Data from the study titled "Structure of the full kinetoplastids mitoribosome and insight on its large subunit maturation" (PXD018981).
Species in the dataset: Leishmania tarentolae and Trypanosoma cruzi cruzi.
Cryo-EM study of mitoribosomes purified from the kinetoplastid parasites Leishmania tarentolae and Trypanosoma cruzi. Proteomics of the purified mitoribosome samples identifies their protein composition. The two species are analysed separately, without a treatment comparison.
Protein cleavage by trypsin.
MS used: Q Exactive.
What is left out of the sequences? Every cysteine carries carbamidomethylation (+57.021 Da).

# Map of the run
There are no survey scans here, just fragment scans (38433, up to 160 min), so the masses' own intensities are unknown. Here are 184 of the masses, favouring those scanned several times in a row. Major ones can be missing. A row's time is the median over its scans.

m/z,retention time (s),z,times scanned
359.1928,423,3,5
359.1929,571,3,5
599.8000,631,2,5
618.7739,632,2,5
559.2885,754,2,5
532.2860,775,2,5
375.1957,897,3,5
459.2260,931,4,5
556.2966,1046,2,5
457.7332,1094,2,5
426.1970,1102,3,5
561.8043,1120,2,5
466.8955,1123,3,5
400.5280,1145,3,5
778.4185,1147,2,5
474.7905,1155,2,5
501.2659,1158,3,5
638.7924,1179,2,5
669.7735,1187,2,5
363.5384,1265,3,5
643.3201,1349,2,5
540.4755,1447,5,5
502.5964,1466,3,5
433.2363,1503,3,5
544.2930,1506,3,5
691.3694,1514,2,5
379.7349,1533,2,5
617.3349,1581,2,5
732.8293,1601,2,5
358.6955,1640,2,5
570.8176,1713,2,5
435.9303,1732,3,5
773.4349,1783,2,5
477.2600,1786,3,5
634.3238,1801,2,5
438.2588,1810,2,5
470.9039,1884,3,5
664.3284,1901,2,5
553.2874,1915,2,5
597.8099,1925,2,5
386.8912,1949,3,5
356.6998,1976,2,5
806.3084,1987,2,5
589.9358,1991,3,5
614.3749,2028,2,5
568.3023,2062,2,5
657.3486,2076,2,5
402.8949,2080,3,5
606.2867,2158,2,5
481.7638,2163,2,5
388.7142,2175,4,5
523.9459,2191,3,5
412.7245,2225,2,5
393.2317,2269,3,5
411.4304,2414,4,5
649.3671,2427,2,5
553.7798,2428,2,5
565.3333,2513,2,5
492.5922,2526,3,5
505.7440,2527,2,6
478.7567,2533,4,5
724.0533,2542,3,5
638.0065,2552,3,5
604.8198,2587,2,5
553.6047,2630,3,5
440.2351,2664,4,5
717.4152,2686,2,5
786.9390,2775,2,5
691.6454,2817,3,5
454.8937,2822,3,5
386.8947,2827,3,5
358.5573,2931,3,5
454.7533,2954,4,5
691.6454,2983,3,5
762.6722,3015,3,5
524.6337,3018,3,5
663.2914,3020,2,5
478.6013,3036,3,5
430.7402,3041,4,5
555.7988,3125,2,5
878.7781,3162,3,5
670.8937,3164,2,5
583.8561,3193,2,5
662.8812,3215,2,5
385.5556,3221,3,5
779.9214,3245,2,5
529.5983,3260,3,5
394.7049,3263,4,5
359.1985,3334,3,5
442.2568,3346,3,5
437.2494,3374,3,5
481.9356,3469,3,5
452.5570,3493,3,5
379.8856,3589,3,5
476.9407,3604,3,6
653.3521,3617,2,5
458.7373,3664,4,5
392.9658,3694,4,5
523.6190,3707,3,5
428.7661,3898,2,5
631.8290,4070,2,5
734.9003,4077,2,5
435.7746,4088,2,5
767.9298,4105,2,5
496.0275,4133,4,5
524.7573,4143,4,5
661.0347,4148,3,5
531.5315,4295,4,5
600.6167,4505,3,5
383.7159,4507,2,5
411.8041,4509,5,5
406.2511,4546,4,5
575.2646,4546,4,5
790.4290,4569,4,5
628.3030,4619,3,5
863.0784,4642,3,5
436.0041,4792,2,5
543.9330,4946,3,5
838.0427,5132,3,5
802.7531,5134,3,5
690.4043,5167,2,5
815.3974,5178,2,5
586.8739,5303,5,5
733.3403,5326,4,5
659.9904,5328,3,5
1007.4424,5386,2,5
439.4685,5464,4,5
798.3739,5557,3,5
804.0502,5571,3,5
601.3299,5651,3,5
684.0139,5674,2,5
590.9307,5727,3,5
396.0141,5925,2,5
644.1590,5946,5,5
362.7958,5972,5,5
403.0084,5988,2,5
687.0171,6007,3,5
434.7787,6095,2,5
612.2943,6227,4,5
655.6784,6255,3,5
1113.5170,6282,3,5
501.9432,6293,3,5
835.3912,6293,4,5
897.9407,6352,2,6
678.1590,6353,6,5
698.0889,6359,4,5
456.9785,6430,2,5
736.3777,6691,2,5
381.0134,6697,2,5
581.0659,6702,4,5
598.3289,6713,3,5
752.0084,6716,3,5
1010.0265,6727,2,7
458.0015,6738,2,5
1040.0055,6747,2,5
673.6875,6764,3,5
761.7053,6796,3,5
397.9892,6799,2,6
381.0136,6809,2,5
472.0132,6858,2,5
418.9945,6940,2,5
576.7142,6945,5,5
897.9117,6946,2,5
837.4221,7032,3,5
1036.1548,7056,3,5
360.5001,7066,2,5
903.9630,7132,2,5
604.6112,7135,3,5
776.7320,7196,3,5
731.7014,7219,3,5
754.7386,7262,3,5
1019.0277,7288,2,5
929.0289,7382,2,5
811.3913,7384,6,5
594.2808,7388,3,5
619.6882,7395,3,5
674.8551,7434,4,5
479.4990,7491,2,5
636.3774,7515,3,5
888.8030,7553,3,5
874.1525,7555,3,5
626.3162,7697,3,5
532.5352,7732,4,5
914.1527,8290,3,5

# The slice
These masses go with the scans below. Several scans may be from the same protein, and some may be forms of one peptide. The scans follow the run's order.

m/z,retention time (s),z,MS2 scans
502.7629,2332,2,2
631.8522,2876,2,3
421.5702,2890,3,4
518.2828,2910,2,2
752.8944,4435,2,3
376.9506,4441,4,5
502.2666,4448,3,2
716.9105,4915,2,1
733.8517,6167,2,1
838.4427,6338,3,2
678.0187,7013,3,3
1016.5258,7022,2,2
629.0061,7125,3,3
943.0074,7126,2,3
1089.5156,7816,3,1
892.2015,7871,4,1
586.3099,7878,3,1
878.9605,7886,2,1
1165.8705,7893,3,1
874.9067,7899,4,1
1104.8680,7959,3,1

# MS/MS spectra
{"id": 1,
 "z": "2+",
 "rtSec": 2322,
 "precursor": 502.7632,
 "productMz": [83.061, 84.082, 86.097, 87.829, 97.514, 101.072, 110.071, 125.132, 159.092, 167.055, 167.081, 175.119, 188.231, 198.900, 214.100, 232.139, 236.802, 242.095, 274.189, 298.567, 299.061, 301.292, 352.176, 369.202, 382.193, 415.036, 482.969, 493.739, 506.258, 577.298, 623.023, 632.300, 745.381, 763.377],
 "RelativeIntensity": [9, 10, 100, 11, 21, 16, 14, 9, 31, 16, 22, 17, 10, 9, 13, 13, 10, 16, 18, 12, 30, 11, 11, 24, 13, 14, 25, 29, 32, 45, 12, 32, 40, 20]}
Candidate: GALWAHHGR 0.99
Fragment assignments:
- imm L/I, 86.10
- a2, 101.07
- imm H, 110.07
- imm W, 159.09
- y1, 175.12
- y2, 232.14
- y3-NH3, 352.18
- y3, 369.20
- y6 2+, 382.19
- y4, 506.26
- y5, 577.30
- y6, 763.38

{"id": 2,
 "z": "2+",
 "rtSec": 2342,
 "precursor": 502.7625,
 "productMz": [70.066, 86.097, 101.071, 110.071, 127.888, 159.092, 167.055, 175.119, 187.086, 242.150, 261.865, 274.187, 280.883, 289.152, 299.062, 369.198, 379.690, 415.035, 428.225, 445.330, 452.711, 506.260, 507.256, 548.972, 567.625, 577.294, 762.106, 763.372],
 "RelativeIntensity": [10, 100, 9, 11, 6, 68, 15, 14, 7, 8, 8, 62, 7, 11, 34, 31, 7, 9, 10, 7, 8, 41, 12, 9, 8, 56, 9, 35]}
The same precursor as scan 1 and at about the same time. Recurring here: scan 1's y1, y3, y4, y5 and y6.
Candidate: GALWAHHGR 0.99
Fragment assignments:
- imm L/I, 86.10
- a2, 101.07
- imm H, 110.07
- imm W, 159.09
- y1, 175.12
- b3, 242.15
- y5 2+, 289.15
- y3, 369.20
- b4, 428.23
- y4, 506.26
- y5, 577.29
- y6, 763.37

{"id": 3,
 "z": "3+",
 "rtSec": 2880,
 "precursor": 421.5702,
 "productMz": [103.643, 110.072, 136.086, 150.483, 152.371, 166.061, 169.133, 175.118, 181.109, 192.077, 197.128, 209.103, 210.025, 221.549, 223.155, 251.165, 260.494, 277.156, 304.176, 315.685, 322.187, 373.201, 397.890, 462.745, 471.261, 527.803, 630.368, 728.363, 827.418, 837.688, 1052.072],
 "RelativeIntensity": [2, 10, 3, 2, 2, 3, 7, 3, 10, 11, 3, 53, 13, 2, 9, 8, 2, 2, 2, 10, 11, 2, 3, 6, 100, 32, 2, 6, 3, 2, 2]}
Candidate: AHIPVDEVRAR 0.99
Fragment assignments:
- imm H, 110.07
- PV-CO internal, 169.13
- y1, 175.12
- a2, 181.11
- PV internal, 197.13
- b2, 209.10
- y4 2+, 251.17
- b3-H2O, 304.18
- y5 2+, 315.69
- b3, 322.19
- y6 2+, 373.20
- y10 3+, 397.89
- y8-NH3 2+, 462.75
- y8 2+, 471.26
- y9 2+, 527.80
- y5, 630.37
- y6-NH3, 728.36

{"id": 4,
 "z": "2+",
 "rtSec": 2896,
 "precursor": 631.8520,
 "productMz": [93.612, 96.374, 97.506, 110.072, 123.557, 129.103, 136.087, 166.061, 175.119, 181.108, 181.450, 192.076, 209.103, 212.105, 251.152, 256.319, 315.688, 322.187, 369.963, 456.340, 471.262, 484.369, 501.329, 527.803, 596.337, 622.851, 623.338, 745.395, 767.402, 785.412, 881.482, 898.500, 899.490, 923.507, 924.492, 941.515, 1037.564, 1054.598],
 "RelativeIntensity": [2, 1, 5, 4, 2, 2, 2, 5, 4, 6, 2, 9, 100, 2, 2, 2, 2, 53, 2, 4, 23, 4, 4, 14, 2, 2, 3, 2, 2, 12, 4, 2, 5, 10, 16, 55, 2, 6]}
Same neutral mass as scan 3, at another charge and at about the same time. The peaks in common include that scan's b2, b3, y1, y5 2+, y8 2+ and y9 2+.
Candidate: AHIPVDEVRAR 0.99
Fragment assignments:
- imm H, 110.07
- y1, 175.12
- a2, 181.11
- b2, 209.10
- HI internal, 251.15
- y5 2+, 315.69
- b3, 322.19
- y8 2+, 471.26
- y4, 501.33
- y9 2+, 527.80
- y10 2+, 596.34
- prec-H2O 2+, 622.85
- prec-NH3 2+, 623.34
- y6, 745.40
- y8-H2O, 923.51
- y8-NH3, 924.49
- y8, 941.52
- y9-NH3, 1037.56
- y9, 1054.60

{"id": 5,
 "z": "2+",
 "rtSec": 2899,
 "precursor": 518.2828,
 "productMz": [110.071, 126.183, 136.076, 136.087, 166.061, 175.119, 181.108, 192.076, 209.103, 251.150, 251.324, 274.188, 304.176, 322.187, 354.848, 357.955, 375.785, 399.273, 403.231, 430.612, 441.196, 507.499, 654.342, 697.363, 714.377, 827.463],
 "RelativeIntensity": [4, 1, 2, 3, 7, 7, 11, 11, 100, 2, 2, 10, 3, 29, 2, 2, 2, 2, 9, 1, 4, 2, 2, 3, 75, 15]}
Relative to scan 3, this peptide measures about 227.14 Da lighter. Recurring here: that scan's b2, b3 and y1. Shifted by that mass: scan 3's y5 to 403.23 (y3 here).
Candidate: AHIPVDEVR 0.99
Fragment assignments:
- imm H, 110.07
- y1, 175.12
- a2, 181.11
- b2, 209.10
- HI internal, 251.15
- y2, 274.19
- b3-H2O, 304.18
- b3, 322.19
- y3, 403.23
- PVDE internal, 441.20
- y6, 714.38
- y7, 827.46

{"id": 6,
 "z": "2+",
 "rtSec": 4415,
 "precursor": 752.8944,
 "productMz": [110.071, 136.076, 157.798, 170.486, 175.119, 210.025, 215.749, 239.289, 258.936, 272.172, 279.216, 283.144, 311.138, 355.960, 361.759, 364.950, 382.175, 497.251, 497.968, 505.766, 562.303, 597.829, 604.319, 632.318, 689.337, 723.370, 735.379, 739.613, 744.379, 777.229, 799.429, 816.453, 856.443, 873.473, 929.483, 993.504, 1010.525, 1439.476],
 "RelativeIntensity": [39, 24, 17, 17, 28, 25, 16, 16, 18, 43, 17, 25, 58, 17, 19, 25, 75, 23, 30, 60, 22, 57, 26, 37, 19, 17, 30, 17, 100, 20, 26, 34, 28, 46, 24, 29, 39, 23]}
Candidate: YFALHGPQYRPR 0.99
Fragment assignments:
- imm H, 110.07
- imm Y, 136.08
- y1, 175.12
- y2, 272.17
- a2, 283.14
- b2, 311.14
- b3, 382.18
- y8-NH3 2+, 497.25
- y8 2+, 505.77
- y9 2+, 562.30
- y10 2+, 597.83
- a5, 604.32
- b5, 632.32
- b6, 689.34
- prec-NH3 2+, 744.38
- y6, 816.45
- y7-NH3, 856.44
- y7, 873.47
- y8-NH3, 993.50
- y8, 1010.53

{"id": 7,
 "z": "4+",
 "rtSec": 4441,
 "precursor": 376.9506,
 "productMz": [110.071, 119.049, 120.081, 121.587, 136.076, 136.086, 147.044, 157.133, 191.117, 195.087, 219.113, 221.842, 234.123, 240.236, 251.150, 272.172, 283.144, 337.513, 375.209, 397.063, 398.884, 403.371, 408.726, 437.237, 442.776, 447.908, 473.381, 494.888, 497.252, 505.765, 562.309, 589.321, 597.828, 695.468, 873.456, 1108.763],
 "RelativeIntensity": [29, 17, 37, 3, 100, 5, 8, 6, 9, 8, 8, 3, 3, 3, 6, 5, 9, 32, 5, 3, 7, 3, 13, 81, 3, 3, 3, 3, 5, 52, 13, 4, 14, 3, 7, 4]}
The same neutral mass as scan 6, in a different charge state and at about the same time. Shared peaks include that scan's y2, y7, y8 2+, y9 2+ and y10 2+.
Candidate: YFALHGPQYRPR 0.99
Fragment assignments:
- imm H, 110.07
- imm F, 120.08
- imm Y, 136.08
- FA-CO internal, 191.12
- HG internal, 195.09
- FA internal, 219.11
- LH internal, 251.15
- y2, 272.17
- a2, 283.14
- y8 3+, 337.51
- y9 3+, 375.21
- y10 3+, 398.88
- y6 2+, 408.73
- y7 2+, 437.24
- y11 3+, 447.91
- y8-NH3 2+, 497.25
- y8 2+, 505.77
- y9 2+, 562.31
- y10 2+, 597.83
- y7, 873.46

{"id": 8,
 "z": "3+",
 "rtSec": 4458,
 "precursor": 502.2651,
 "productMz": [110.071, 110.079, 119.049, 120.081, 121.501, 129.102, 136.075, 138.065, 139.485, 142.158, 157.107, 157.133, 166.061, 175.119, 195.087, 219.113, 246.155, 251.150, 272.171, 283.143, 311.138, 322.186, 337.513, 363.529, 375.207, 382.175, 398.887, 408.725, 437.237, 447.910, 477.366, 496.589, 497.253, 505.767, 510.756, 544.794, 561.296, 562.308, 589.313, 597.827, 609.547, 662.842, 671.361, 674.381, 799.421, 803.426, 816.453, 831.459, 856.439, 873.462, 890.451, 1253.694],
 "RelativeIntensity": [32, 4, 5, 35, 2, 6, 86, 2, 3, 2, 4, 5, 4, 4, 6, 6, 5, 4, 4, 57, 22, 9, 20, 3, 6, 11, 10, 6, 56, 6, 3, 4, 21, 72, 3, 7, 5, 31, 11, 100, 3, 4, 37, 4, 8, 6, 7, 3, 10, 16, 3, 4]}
Same neutral mass as scan 7, in a different charge state and at about the same time. The peaks in common include scan 7's y7, y7 2+, y8 2+, y9 2+, y9 3+, y10 2+, y10 3+ and y11 3+.
Candidate: YFALHGPQYRPR 0.99
Fragment assignments:
- imm H, 110.07
- imm F, 120.08
- imm Y, 136.08
- y1-H2O, 157.11
- y1, 175.12
- HG internal, 195.09
- FA internal, 219.11
- LH internal, 251.15
- y2, 272.17
- a2, 283.14
- b2, 311.14
- ALH internal, 322.19
- y9 3+, 375.21
- b3, 382.18
- y10 3+, 398.89
- y6 2+, 408.73
- y7 2+, 437.24
- y11 3+, 447.91
- prec-NH3 3+, 496.59
- y8-NH3 2+, 497.25
- y8 2+, 505.77
- y9 2+, 562.31
- y10-NH3 2+, 589.31
- y10 2+, 597.83
- y11-NH3 2+, 662.84
- y11 2+, 671.36
- y6-NH3, 799.42
- y6, 816.45
- y7-NH3, 856.44
- y7, 873.46

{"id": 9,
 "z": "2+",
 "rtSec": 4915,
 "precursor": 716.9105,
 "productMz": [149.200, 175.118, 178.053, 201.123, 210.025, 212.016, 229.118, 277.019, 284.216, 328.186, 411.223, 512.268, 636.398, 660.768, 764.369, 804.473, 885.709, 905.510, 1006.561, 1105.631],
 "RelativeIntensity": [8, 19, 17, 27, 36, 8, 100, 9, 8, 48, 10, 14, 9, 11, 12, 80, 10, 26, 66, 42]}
Candidate: VEVVTTPAGYLKR 0.99
Fragment assignments:
- y1, 175.12
- a2, 201.12
- b2, 229.12
- b3, 328.19
- y7, 804.47
- y8, 905.51
- y9, 1006.56
- y10, 1105.63

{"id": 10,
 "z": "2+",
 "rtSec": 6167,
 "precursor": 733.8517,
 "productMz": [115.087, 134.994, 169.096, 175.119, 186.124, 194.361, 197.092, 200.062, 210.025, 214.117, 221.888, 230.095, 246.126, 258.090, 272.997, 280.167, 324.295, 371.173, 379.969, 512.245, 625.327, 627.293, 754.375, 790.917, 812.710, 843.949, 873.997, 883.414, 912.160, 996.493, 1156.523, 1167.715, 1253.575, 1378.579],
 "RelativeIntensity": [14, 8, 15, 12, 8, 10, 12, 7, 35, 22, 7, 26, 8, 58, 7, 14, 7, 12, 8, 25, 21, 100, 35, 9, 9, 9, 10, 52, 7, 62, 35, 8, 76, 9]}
Candidate: VNPCLEELSSYR 0.99
Fragment assignments:
- y1, 175.12
- a2, 186.12
- b2-NH3, 197.09
- b2, 214.12
- PC-CO internal, 230.10
- PC internal, 258.09
- PCL internal, 371.17
- y4, 512.25
- y5, 625.33
- y10 2+, 627.29
- y6, 754.38
- y7, 883.41
- y8, 996.49
- y9, 1156.52
- y10, 1253.58

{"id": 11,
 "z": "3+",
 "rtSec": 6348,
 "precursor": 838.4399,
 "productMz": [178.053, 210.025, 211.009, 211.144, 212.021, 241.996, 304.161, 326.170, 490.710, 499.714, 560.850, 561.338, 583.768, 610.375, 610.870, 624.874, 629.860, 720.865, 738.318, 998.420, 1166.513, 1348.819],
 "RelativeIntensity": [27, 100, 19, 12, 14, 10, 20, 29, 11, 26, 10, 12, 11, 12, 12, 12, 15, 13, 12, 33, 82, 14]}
Candidate: GAPGAKKVTLPLDVPAPYTSMDER 0.90
Fragment assignments:
- LP internal, 211.14
- y2, 304.16
- PLD internal, 326.17
- y8-H2O 2+, 490.71
- y8 2+, 499.71
- y10 2+, 583.77
- b7, 610.38
- b13 2+, 624.87
- y6, 738.32
- y8, 998.42
- y10, 1166.51

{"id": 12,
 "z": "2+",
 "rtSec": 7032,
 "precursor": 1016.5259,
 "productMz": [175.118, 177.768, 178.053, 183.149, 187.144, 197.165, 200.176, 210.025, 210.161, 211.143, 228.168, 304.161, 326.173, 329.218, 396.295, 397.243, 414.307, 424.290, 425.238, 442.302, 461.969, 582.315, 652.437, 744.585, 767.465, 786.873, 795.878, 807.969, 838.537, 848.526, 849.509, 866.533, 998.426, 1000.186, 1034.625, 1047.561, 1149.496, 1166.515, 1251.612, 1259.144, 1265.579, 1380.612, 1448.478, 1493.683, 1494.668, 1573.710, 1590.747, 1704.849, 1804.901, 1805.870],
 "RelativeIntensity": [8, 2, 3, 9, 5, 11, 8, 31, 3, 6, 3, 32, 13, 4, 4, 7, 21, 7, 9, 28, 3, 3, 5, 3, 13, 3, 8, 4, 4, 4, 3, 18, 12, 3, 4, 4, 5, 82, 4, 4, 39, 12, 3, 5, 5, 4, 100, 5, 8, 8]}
Against scan 11, the neutral mass is about 481.26 Da lighter. Shared peaks include that scan's y2, y8 and y10.
Candidate: KVTLPLDVPAPYTSMDER 0.99
Fragment assignments:
- y1, 175.12
- a2, 200.18
- b2-H2O, 210.16
- b2-NH3, 211.14
- b2, 228.17
- y2, 304.16
- PLD internal, 326.17
- b3, 329.22
- a4, 414.31
- b4-H2O, 424.29
- PLDV internal, 425.24
- b4, 442.30
- b6, 652.44
- b7, 767.47
- y14-H2O 2+, 786.87
- y14 2+, 795.88
- a8, 838.54
- b8-H2O, 848.53
- b8-NH3, 849.51
- b8, 866.53
- y8, 998.43
- b10, 1034.63
- y10-NH3, 1149.50
- y10, 1166.52
- y11, 1265.58
- y12, 1380.61
- y13, 1493.68
- y14-NH3, 1573.71
- y14, 1590.75

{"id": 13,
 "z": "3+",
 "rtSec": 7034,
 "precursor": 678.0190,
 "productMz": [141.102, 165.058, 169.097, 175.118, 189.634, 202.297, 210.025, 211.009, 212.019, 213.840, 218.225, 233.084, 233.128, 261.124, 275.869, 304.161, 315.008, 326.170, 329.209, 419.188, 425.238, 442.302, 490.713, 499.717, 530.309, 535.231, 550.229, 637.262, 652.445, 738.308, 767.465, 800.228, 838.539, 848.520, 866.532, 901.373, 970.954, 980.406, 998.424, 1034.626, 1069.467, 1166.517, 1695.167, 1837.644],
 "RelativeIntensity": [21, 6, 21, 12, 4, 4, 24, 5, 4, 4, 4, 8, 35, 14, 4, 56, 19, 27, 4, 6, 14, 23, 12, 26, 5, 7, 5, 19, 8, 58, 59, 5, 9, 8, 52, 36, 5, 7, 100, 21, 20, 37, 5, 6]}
The same neutral mass as scan 12, in a different charge state and at about the same time. The peaks in common include that scan's b6, b7, b8, b10, y1, y2, y8 and y10.
Candidate: KVTLPLDVPAPYTSMDER 0.99
Fragment assignments:
- PA-CO internal, 141.10
- PA internal, 169.10
- y1, 175.12
- PY-CO internal, 233.13
- PY internal, 261.12
- y2, 304.16
- PLD internal, 326.17
- y3, 419.19
- PLDV internal, 425.24
- b4, 442.30
- y8-H2O 2+, 490.71
- y8 2+, 499.72
- y9 2+, 535.23
- y4, 550.23
- y5, 637.26
- b6, 652.45
- y6, 738.31
- b7, 767.47
- a8, 838.54
- b8-H2O, 848.52
- b8, 866.53
- y7, 901.37
- y8-H2O, 980.41
- y8, 998.42
- b10, 1034.63
- y9, 1069.47
- y10, 1166.52

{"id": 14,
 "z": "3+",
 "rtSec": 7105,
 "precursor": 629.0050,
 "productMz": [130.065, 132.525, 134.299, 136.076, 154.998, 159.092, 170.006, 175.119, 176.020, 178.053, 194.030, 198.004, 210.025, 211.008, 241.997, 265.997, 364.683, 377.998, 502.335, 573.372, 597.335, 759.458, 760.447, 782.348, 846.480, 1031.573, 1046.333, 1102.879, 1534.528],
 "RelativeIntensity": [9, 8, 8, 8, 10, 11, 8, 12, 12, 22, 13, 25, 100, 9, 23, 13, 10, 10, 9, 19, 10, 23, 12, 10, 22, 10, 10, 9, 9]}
Candidate: KWLNSPQGQSWALTLR 0.90
Fragment assignments:
- imm W, 159.09
- y1, 175.12
- y4, 502.34
- y5, 573.37
- y6, 759.46
- y7, 846.48
- y9, 1031.57

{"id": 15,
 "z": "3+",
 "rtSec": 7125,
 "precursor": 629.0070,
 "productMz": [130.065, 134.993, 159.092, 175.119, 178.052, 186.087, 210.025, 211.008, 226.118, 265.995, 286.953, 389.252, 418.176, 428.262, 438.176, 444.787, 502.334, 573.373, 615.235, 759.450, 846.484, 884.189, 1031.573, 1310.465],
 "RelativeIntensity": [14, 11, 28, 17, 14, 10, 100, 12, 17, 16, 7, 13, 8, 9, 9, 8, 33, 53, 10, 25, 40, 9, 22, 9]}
The same precursor as scan 14 and at about the same time. The peaks in common include that scan's y1, y4, y5, y6, y7 and y9.
Candidate: KWLNSPQGQSWALTLR 0.99
Fragment assignments:
- imm W, 159.09
- y1, 175.12
- QG internal, 186.09
- PQ internal, 226.12
- y3, 389.25
- b3, 428.26
- y4, 502.33
- y5, 573.37
- y6, 759.45
- y7, 846.48
- y9, 1031.57

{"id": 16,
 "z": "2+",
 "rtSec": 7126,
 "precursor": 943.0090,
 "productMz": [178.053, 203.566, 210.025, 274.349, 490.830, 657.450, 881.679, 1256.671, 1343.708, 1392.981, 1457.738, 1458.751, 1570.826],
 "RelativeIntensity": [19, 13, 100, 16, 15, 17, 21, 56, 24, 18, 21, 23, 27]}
Candidate: KWLNSPQGQSWALTLR 0.90
Fragment assignments:
- y11, 1256.67
- y12, 1343.71
- y13, 1457.74
- y13 iso1, 1458.75
- y14, 1570.83

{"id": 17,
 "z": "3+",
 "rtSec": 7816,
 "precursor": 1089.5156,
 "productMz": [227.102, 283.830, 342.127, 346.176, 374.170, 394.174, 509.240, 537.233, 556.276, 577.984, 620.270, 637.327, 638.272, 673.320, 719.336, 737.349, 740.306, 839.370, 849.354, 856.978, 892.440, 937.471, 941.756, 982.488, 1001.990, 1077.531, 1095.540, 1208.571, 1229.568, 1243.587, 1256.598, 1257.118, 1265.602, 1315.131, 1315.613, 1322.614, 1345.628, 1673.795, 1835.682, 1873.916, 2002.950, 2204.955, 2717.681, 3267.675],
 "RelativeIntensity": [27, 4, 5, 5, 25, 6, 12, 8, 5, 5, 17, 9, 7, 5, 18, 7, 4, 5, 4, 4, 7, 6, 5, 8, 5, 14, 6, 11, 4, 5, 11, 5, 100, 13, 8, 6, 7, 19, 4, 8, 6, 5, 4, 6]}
Candidate: PEFYTVPEDSVETVGGTLHMGQGPTPTTYR 0.90
Fragment assignments:
- b2, 227.10
- PED internal, 342.13
- a3, 346.18
- b3, 374.17
- a4, 509.24
- b4, 537.23
- b5-H2O, 620.27
- y5, 637.33
- b5, 638.27
- y12 2+, 673.32
- b6-H2O, 719.34
- b6, 737.35
- y8, 892.44
- y18 2+, 937.47
- y19 2+, 1001.99
- y10, 1077.53
- y11, 1208.57
- y24-H2O 2+, 1256.60
- y24 2+, 1265.60
- y25 2+, 1315.13
- b25 2+, 1315.61
- y12, 1345.63
- y16, 1673.80
- y18, 1873.92
- y19, 2002.95

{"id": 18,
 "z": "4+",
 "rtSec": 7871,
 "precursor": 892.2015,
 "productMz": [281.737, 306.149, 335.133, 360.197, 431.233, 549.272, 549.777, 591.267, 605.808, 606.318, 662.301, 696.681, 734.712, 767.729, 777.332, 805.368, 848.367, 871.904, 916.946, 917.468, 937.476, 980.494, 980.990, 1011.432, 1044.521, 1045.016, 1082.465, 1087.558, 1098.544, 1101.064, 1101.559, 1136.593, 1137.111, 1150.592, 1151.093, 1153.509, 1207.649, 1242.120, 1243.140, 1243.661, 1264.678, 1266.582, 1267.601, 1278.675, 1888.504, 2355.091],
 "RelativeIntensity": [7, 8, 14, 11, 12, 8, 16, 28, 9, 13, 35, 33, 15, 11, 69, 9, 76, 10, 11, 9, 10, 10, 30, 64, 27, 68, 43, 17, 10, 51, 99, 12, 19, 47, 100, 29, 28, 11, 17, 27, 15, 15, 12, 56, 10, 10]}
Candidate: VRVNPCLEELSSYRQQQLVLAAYADACAQGR 0.90
Fragment assignments:
- y3, 360.20
- y4, 431.23
- b9 2+, 549.27
- y5, 591.27
- b10 2+, 605.81
- y6, 662.30
- b17 3+, 696.68
- y7, 777.33
- y8, 848.37
- b16 2+, 980.49
- y9, 1011.43
- b17 2+, 1044.52
- y10, 1082.47
- b18 2+, 1101.06
- b18 2+ iso1, 1101.56
- b19 2+, 1150.59
- b19 2+ iso1, 1151.09
- y11, 1153.51
- y12, 1266.58

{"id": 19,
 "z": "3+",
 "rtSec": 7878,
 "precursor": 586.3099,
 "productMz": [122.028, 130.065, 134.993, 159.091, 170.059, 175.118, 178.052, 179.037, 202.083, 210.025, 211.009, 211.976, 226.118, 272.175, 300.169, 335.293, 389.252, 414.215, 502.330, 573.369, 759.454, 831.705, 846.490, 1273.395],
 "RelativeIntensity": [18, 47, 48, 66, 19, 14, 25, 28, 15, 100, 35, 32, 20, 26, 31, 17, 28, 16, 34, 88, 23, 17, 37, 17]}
Compared with scan 14, this peptide measures about 128.09 Da lighter. Recurring here: that scan's y1, y4, y5, y6 and y7.
Candidate: WLNSPQGQSWALTLR 0.99
Fragment assignments:
- imm W, 159.09
- y1, 175.12
- NS internal, 202.08
- PQ internal, 226.12
- a2, 272.18
- b2, 300.17
- y3, 389.25
- b3, 414.22
- y4, 502.33
- y5, 573.37
- y6, 759.45
- y7, 846.49

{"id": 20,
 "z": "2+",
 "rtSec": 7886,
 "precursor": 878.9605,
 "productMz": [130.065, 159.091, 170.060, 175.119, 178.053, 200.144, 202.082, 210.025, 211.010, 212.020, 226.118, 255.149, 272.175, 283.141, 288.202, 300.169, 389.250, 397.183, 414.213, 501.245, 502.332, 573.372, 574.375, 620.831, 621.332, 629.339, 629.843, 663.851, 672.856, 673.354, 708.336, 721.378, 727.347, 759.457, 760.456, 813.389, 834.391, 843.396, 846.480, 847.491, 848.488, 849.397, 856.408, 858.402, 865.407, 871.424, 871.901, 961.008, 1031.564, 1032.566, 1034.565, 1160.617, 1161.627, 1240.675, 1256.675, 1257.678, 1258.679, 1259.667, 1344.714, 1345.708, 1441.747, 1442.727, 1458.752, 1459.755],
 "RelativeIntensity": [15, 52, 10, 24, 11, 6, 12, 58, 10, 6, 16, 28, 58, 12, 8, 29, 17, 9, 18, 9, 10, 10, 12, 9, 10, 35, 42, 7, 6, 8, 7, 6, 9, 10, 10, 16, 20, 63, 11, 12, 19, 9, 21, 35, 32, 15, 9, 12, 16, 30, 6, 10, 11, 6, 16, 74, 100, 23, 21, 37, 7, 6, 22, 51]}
The same neutral mass as scan 19, in a different charge state and at about the same time. Shared peaks include that scan's b2, b3, y1, y3, y4, y5, y6 and y7.
Candidate: WLNSPQGQSWALTLR 0.99
Fragment assignments:
- imm W, 159.09
- y1, 175.12
- a2, 272.18
- PQG internal, 283.14
- y2, 288.20
- b2, 300.17
- y3, 389.25
- b3-NH3, 397.18
- b3, 414.21
- b4, 501.25
- y4, 502.33
- y5, 573.37
- y12-NH3 2+, 663.85
- b6-H2O, 708.34
- y6, 759.46
- y7, 846.48
- y9, 1031.56
- y11, 1256.68

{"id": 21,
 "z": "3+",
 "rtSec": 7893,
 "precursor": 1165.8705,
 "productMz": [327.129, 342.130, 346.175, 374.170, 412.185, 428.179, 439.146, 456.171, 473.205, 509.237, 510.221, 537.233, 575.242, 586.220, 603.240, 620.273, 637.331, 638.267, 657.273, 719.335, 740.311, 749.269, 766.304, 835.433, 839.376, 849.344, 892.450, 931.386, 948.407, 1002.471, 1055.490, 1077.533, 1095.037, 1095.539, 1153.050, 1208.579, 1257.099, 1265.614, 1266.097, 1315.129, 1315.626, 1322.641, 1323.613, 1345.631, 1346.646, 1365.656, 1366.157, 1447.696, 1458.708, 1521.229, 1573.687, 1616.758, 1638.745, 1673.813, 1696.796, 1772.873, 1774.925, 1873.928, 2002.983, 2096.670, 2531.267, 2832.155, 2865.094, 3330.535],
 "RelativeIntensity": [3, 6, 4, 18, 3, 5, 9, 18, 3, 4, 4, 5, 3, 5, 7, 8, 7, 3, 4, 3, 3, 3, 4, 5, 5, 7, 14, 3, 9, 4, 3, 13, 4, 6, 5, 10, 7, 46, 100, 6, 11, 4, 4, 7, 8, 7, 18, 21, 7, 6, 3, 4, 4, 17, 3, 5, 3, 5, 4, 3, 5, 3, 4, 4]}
Against scan 17, this peptide measures about 229.06 Da heavier. The peaks in common include scan 17's y8, y10, y11, y12, y16, y18, y19 and y25 2+. Shifted by that mass: scan 17's b2 to 456.17 (b4 here), b3 to 603.24 (b5 here), b4 to 766.30 (b6 here).
Candidate: DNPEFYTVPEDSVETVGGTLHMGQGPTPTTYR 0.99
Fragment assignments:
- b3, 327.13
- PED internal, 342.13
- PEF internal, 374.17
- FYT internal, 412.19
- a4, 428.18
- b4-NH3, 439.15
- b4, 456.17
- PEFY internal, 537.23
- a5, 575.24
- b5-NH3, 586.22
- b5, 603.24
- y5, 637.33
- PEDSVE internal, 657.27
- b6-NH3, 749.27
- b6, 766.30
- y7, 835.43
- b7-H2O, 849.34
- y8, 892.45
- b8-H2O, 948.41
- y10, 1077.53
- y21 2+, 1095.04
- y21 2+ iso1, 1095.54
- y11, 1208.58
- y24-NH3 2+, 1257.10
- y25 2+, 1315.13
- y25 2+ iso1, 1315.63
- y12, 1345.63
- y26 2+, 1365.66
- y26 2+ iso1, 1366.16
- y13, 1458.71
- y16, 1673.81
- y17, 1772.87
- y18, 1873.93
- y19, 2002.98

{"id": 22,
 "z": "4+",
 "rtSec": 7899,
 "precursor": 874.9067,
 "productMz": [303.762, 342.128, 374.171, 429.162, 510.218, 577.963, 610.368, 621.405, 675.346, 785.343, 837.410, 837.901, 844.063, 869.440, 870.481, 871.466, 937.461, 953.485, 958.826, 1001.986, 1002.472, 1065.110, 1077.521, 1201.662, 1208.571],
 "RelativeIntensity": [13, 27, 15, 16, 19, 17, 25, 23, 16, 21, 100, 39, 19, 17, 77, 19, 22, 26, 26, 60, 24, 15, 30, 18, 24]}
Candidate: DNPEFYTVPEDSVETVGGTLHMGQGPTPTTYR as its M+1 isotope 0.60; anything else 0.40
Fragment assignments:
- PED internal, 342.13
- PEF internal, 374.17
- PEDS internal, 429.16
- y16 2+, 837.41
- y24 3+, 844.06
- y18 2+, 937.46
- y19 2+, 1001.99
- y10, 1077.52
- y11, 1208.57

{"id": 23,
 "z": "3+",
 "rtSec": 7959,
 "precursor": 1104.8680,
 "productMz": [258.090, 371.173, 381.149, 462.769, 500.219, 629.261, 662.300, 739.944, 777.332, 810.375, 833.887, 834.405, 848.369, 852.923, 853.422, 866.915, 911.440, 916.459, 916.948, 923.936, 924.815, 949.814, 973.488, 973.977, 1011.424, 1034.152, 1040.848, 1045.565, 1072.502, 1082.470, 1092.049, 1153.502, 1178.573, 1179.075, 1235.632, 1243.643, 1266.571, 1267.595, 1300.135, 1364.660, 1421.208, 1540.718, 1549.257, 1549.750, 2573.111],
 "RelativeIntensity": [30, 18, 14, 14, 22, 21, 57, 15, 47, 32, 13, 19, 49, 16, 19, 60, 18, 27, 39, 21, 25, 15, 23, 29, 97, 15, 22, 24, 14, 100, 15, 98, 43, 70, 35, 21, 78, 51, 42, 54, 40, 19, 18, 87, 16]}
Candidate: VNPCLEELSSYRQQ[Deamidated]QLVLAAYADACAQGR as its M+1 isotope 0.30; VNPCLEELSSYRQQQ[Deamidated]LVLAAYADACAQGR as its M+1 isotope 0.30; VNPCLEELSSYRQ[Deamidated]QQLVLAAYADACAQGR as its M+1 isotope 0.30
Fragment assignments for the first candidate:
- PC internal, 258.09
- PCL internal, 371.17
- PCLE internal, 500.22
- PCLEE internal, 629.26
- y6, 662.30
- y7, 777.33
- y8, 848.37
- y17-NH3 2+, 923.94
- b16 2+, 973.98
- y9, 1011.42
- y10, 1082.47
- y19 2+, 1092.05
- y11, 1153.50
- y21 2+, 1179.08
- y22 2+, 1235.63
- y12, 1266.57
- y23 2+, 1300.14
- y24 2+, 1364.66
- y25 2+, 1421.21
- b27 2+, 1540.72
- y27 2+, 1549.75

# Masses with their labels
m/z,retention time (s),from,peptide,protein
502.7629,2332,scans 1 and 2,GALWAHHGR,Uncharacterized protein (A0A2V2X822)
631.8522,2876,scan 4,AHIPVDEVRAR,Uncharacterized protein (A0A2V2X822)
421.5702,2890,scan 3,AHIPVDEVRAR,Uncharacterized protein (A0A2V2X822)
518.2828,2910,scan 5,AHIPVDEVR,Uncharacterized protein (A0A2V2X822)
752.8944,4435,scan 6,YFALHGPQYRPR,Uncharacterized protein (A0A2V2X822)
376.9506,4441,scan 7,YFALHGPQYRPR,Uncharacterized protein (A0A2V2X822)
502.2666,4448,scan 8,YFALHGPQYRPR,Uncharacterized protein (A0A2V2X822)
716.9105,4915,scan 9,VEVVTTPAGYLKR,Uncharacterized protein (A0A2V2X822)
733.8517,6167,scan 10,VNPCLEELSSYR,Uncharacterized protein (A0A2V2X822)
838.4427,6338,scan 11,GAPGAKKVTLPLDVPAPYTSMDER,Uncharacterized protein (A0A2V2X822)
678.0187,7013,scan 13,KVTLPLDVPAPYTSMDER,Uncharacterized protein (A0A2V2X822)
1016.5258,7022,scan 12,KVTLPLDVPAPYTSMDER,Uncharacterized protein (A0A2V2X822)
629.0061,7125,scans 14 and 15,KWLNSPQGQSWALTLR,Uncharacterized protein (A0A2V2X822)
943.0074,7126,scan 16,KWLNSPQGQSWALTLR,Uncharacterized protein (A0A2V2X822)
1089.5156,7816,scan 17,PEFYTVPEDSVETVGGTLHMGQGPTPTTYR,Uncharacterized protein (A0A2V2X822)
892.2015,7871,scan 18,VRVNPCLEELSSYRQQQLVLAAYADACAQGR,Uncharacterized protein (A0A2V2X822)
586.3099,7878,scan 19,WLNSPQGQSWALTLR,Uncharacterized protein (A0A2V2X822)
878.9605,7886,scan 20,WLNSPQGQSWALTLR,Uncharacterized protein (A0A2V2X822)
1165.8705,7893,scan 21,DNPEFYTVPEDSVETVGGTLHMGQGPTPTTYR,Uncharacterized protein (A0A2V2X822)
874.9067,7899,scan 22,DNPEFYTVPEDSVETVGGTLHMGQGPTPTTYR as its M+1 isotope (uncertain),"Uncharacterized protein (A0A2V2X822), if the peptide is right"
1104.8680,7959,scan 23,VNPCLEELSSYRQQ[Deamidated]QLVLAAYADACAQGR as its M+1 isotope (uncertain),Uncharacterized protein (A0A2V2X822)

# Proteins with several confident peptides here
- Scans 1, 2, 3, 4, 5, 6, 7, 8, 9, 10, 11, 12, 13, 14, 15, 16, 17, 18, 19, 20, 21 and 23: 14 peptides of Uncharacterized protein (C3747_22g313, A0A2V2X822, Trypanosoma cruzi). These scans cover residues 13-21, 60-103, 130-161, 168-178, 184-199 and 203-238 of its 293 residues. Scan 22 may belong here too.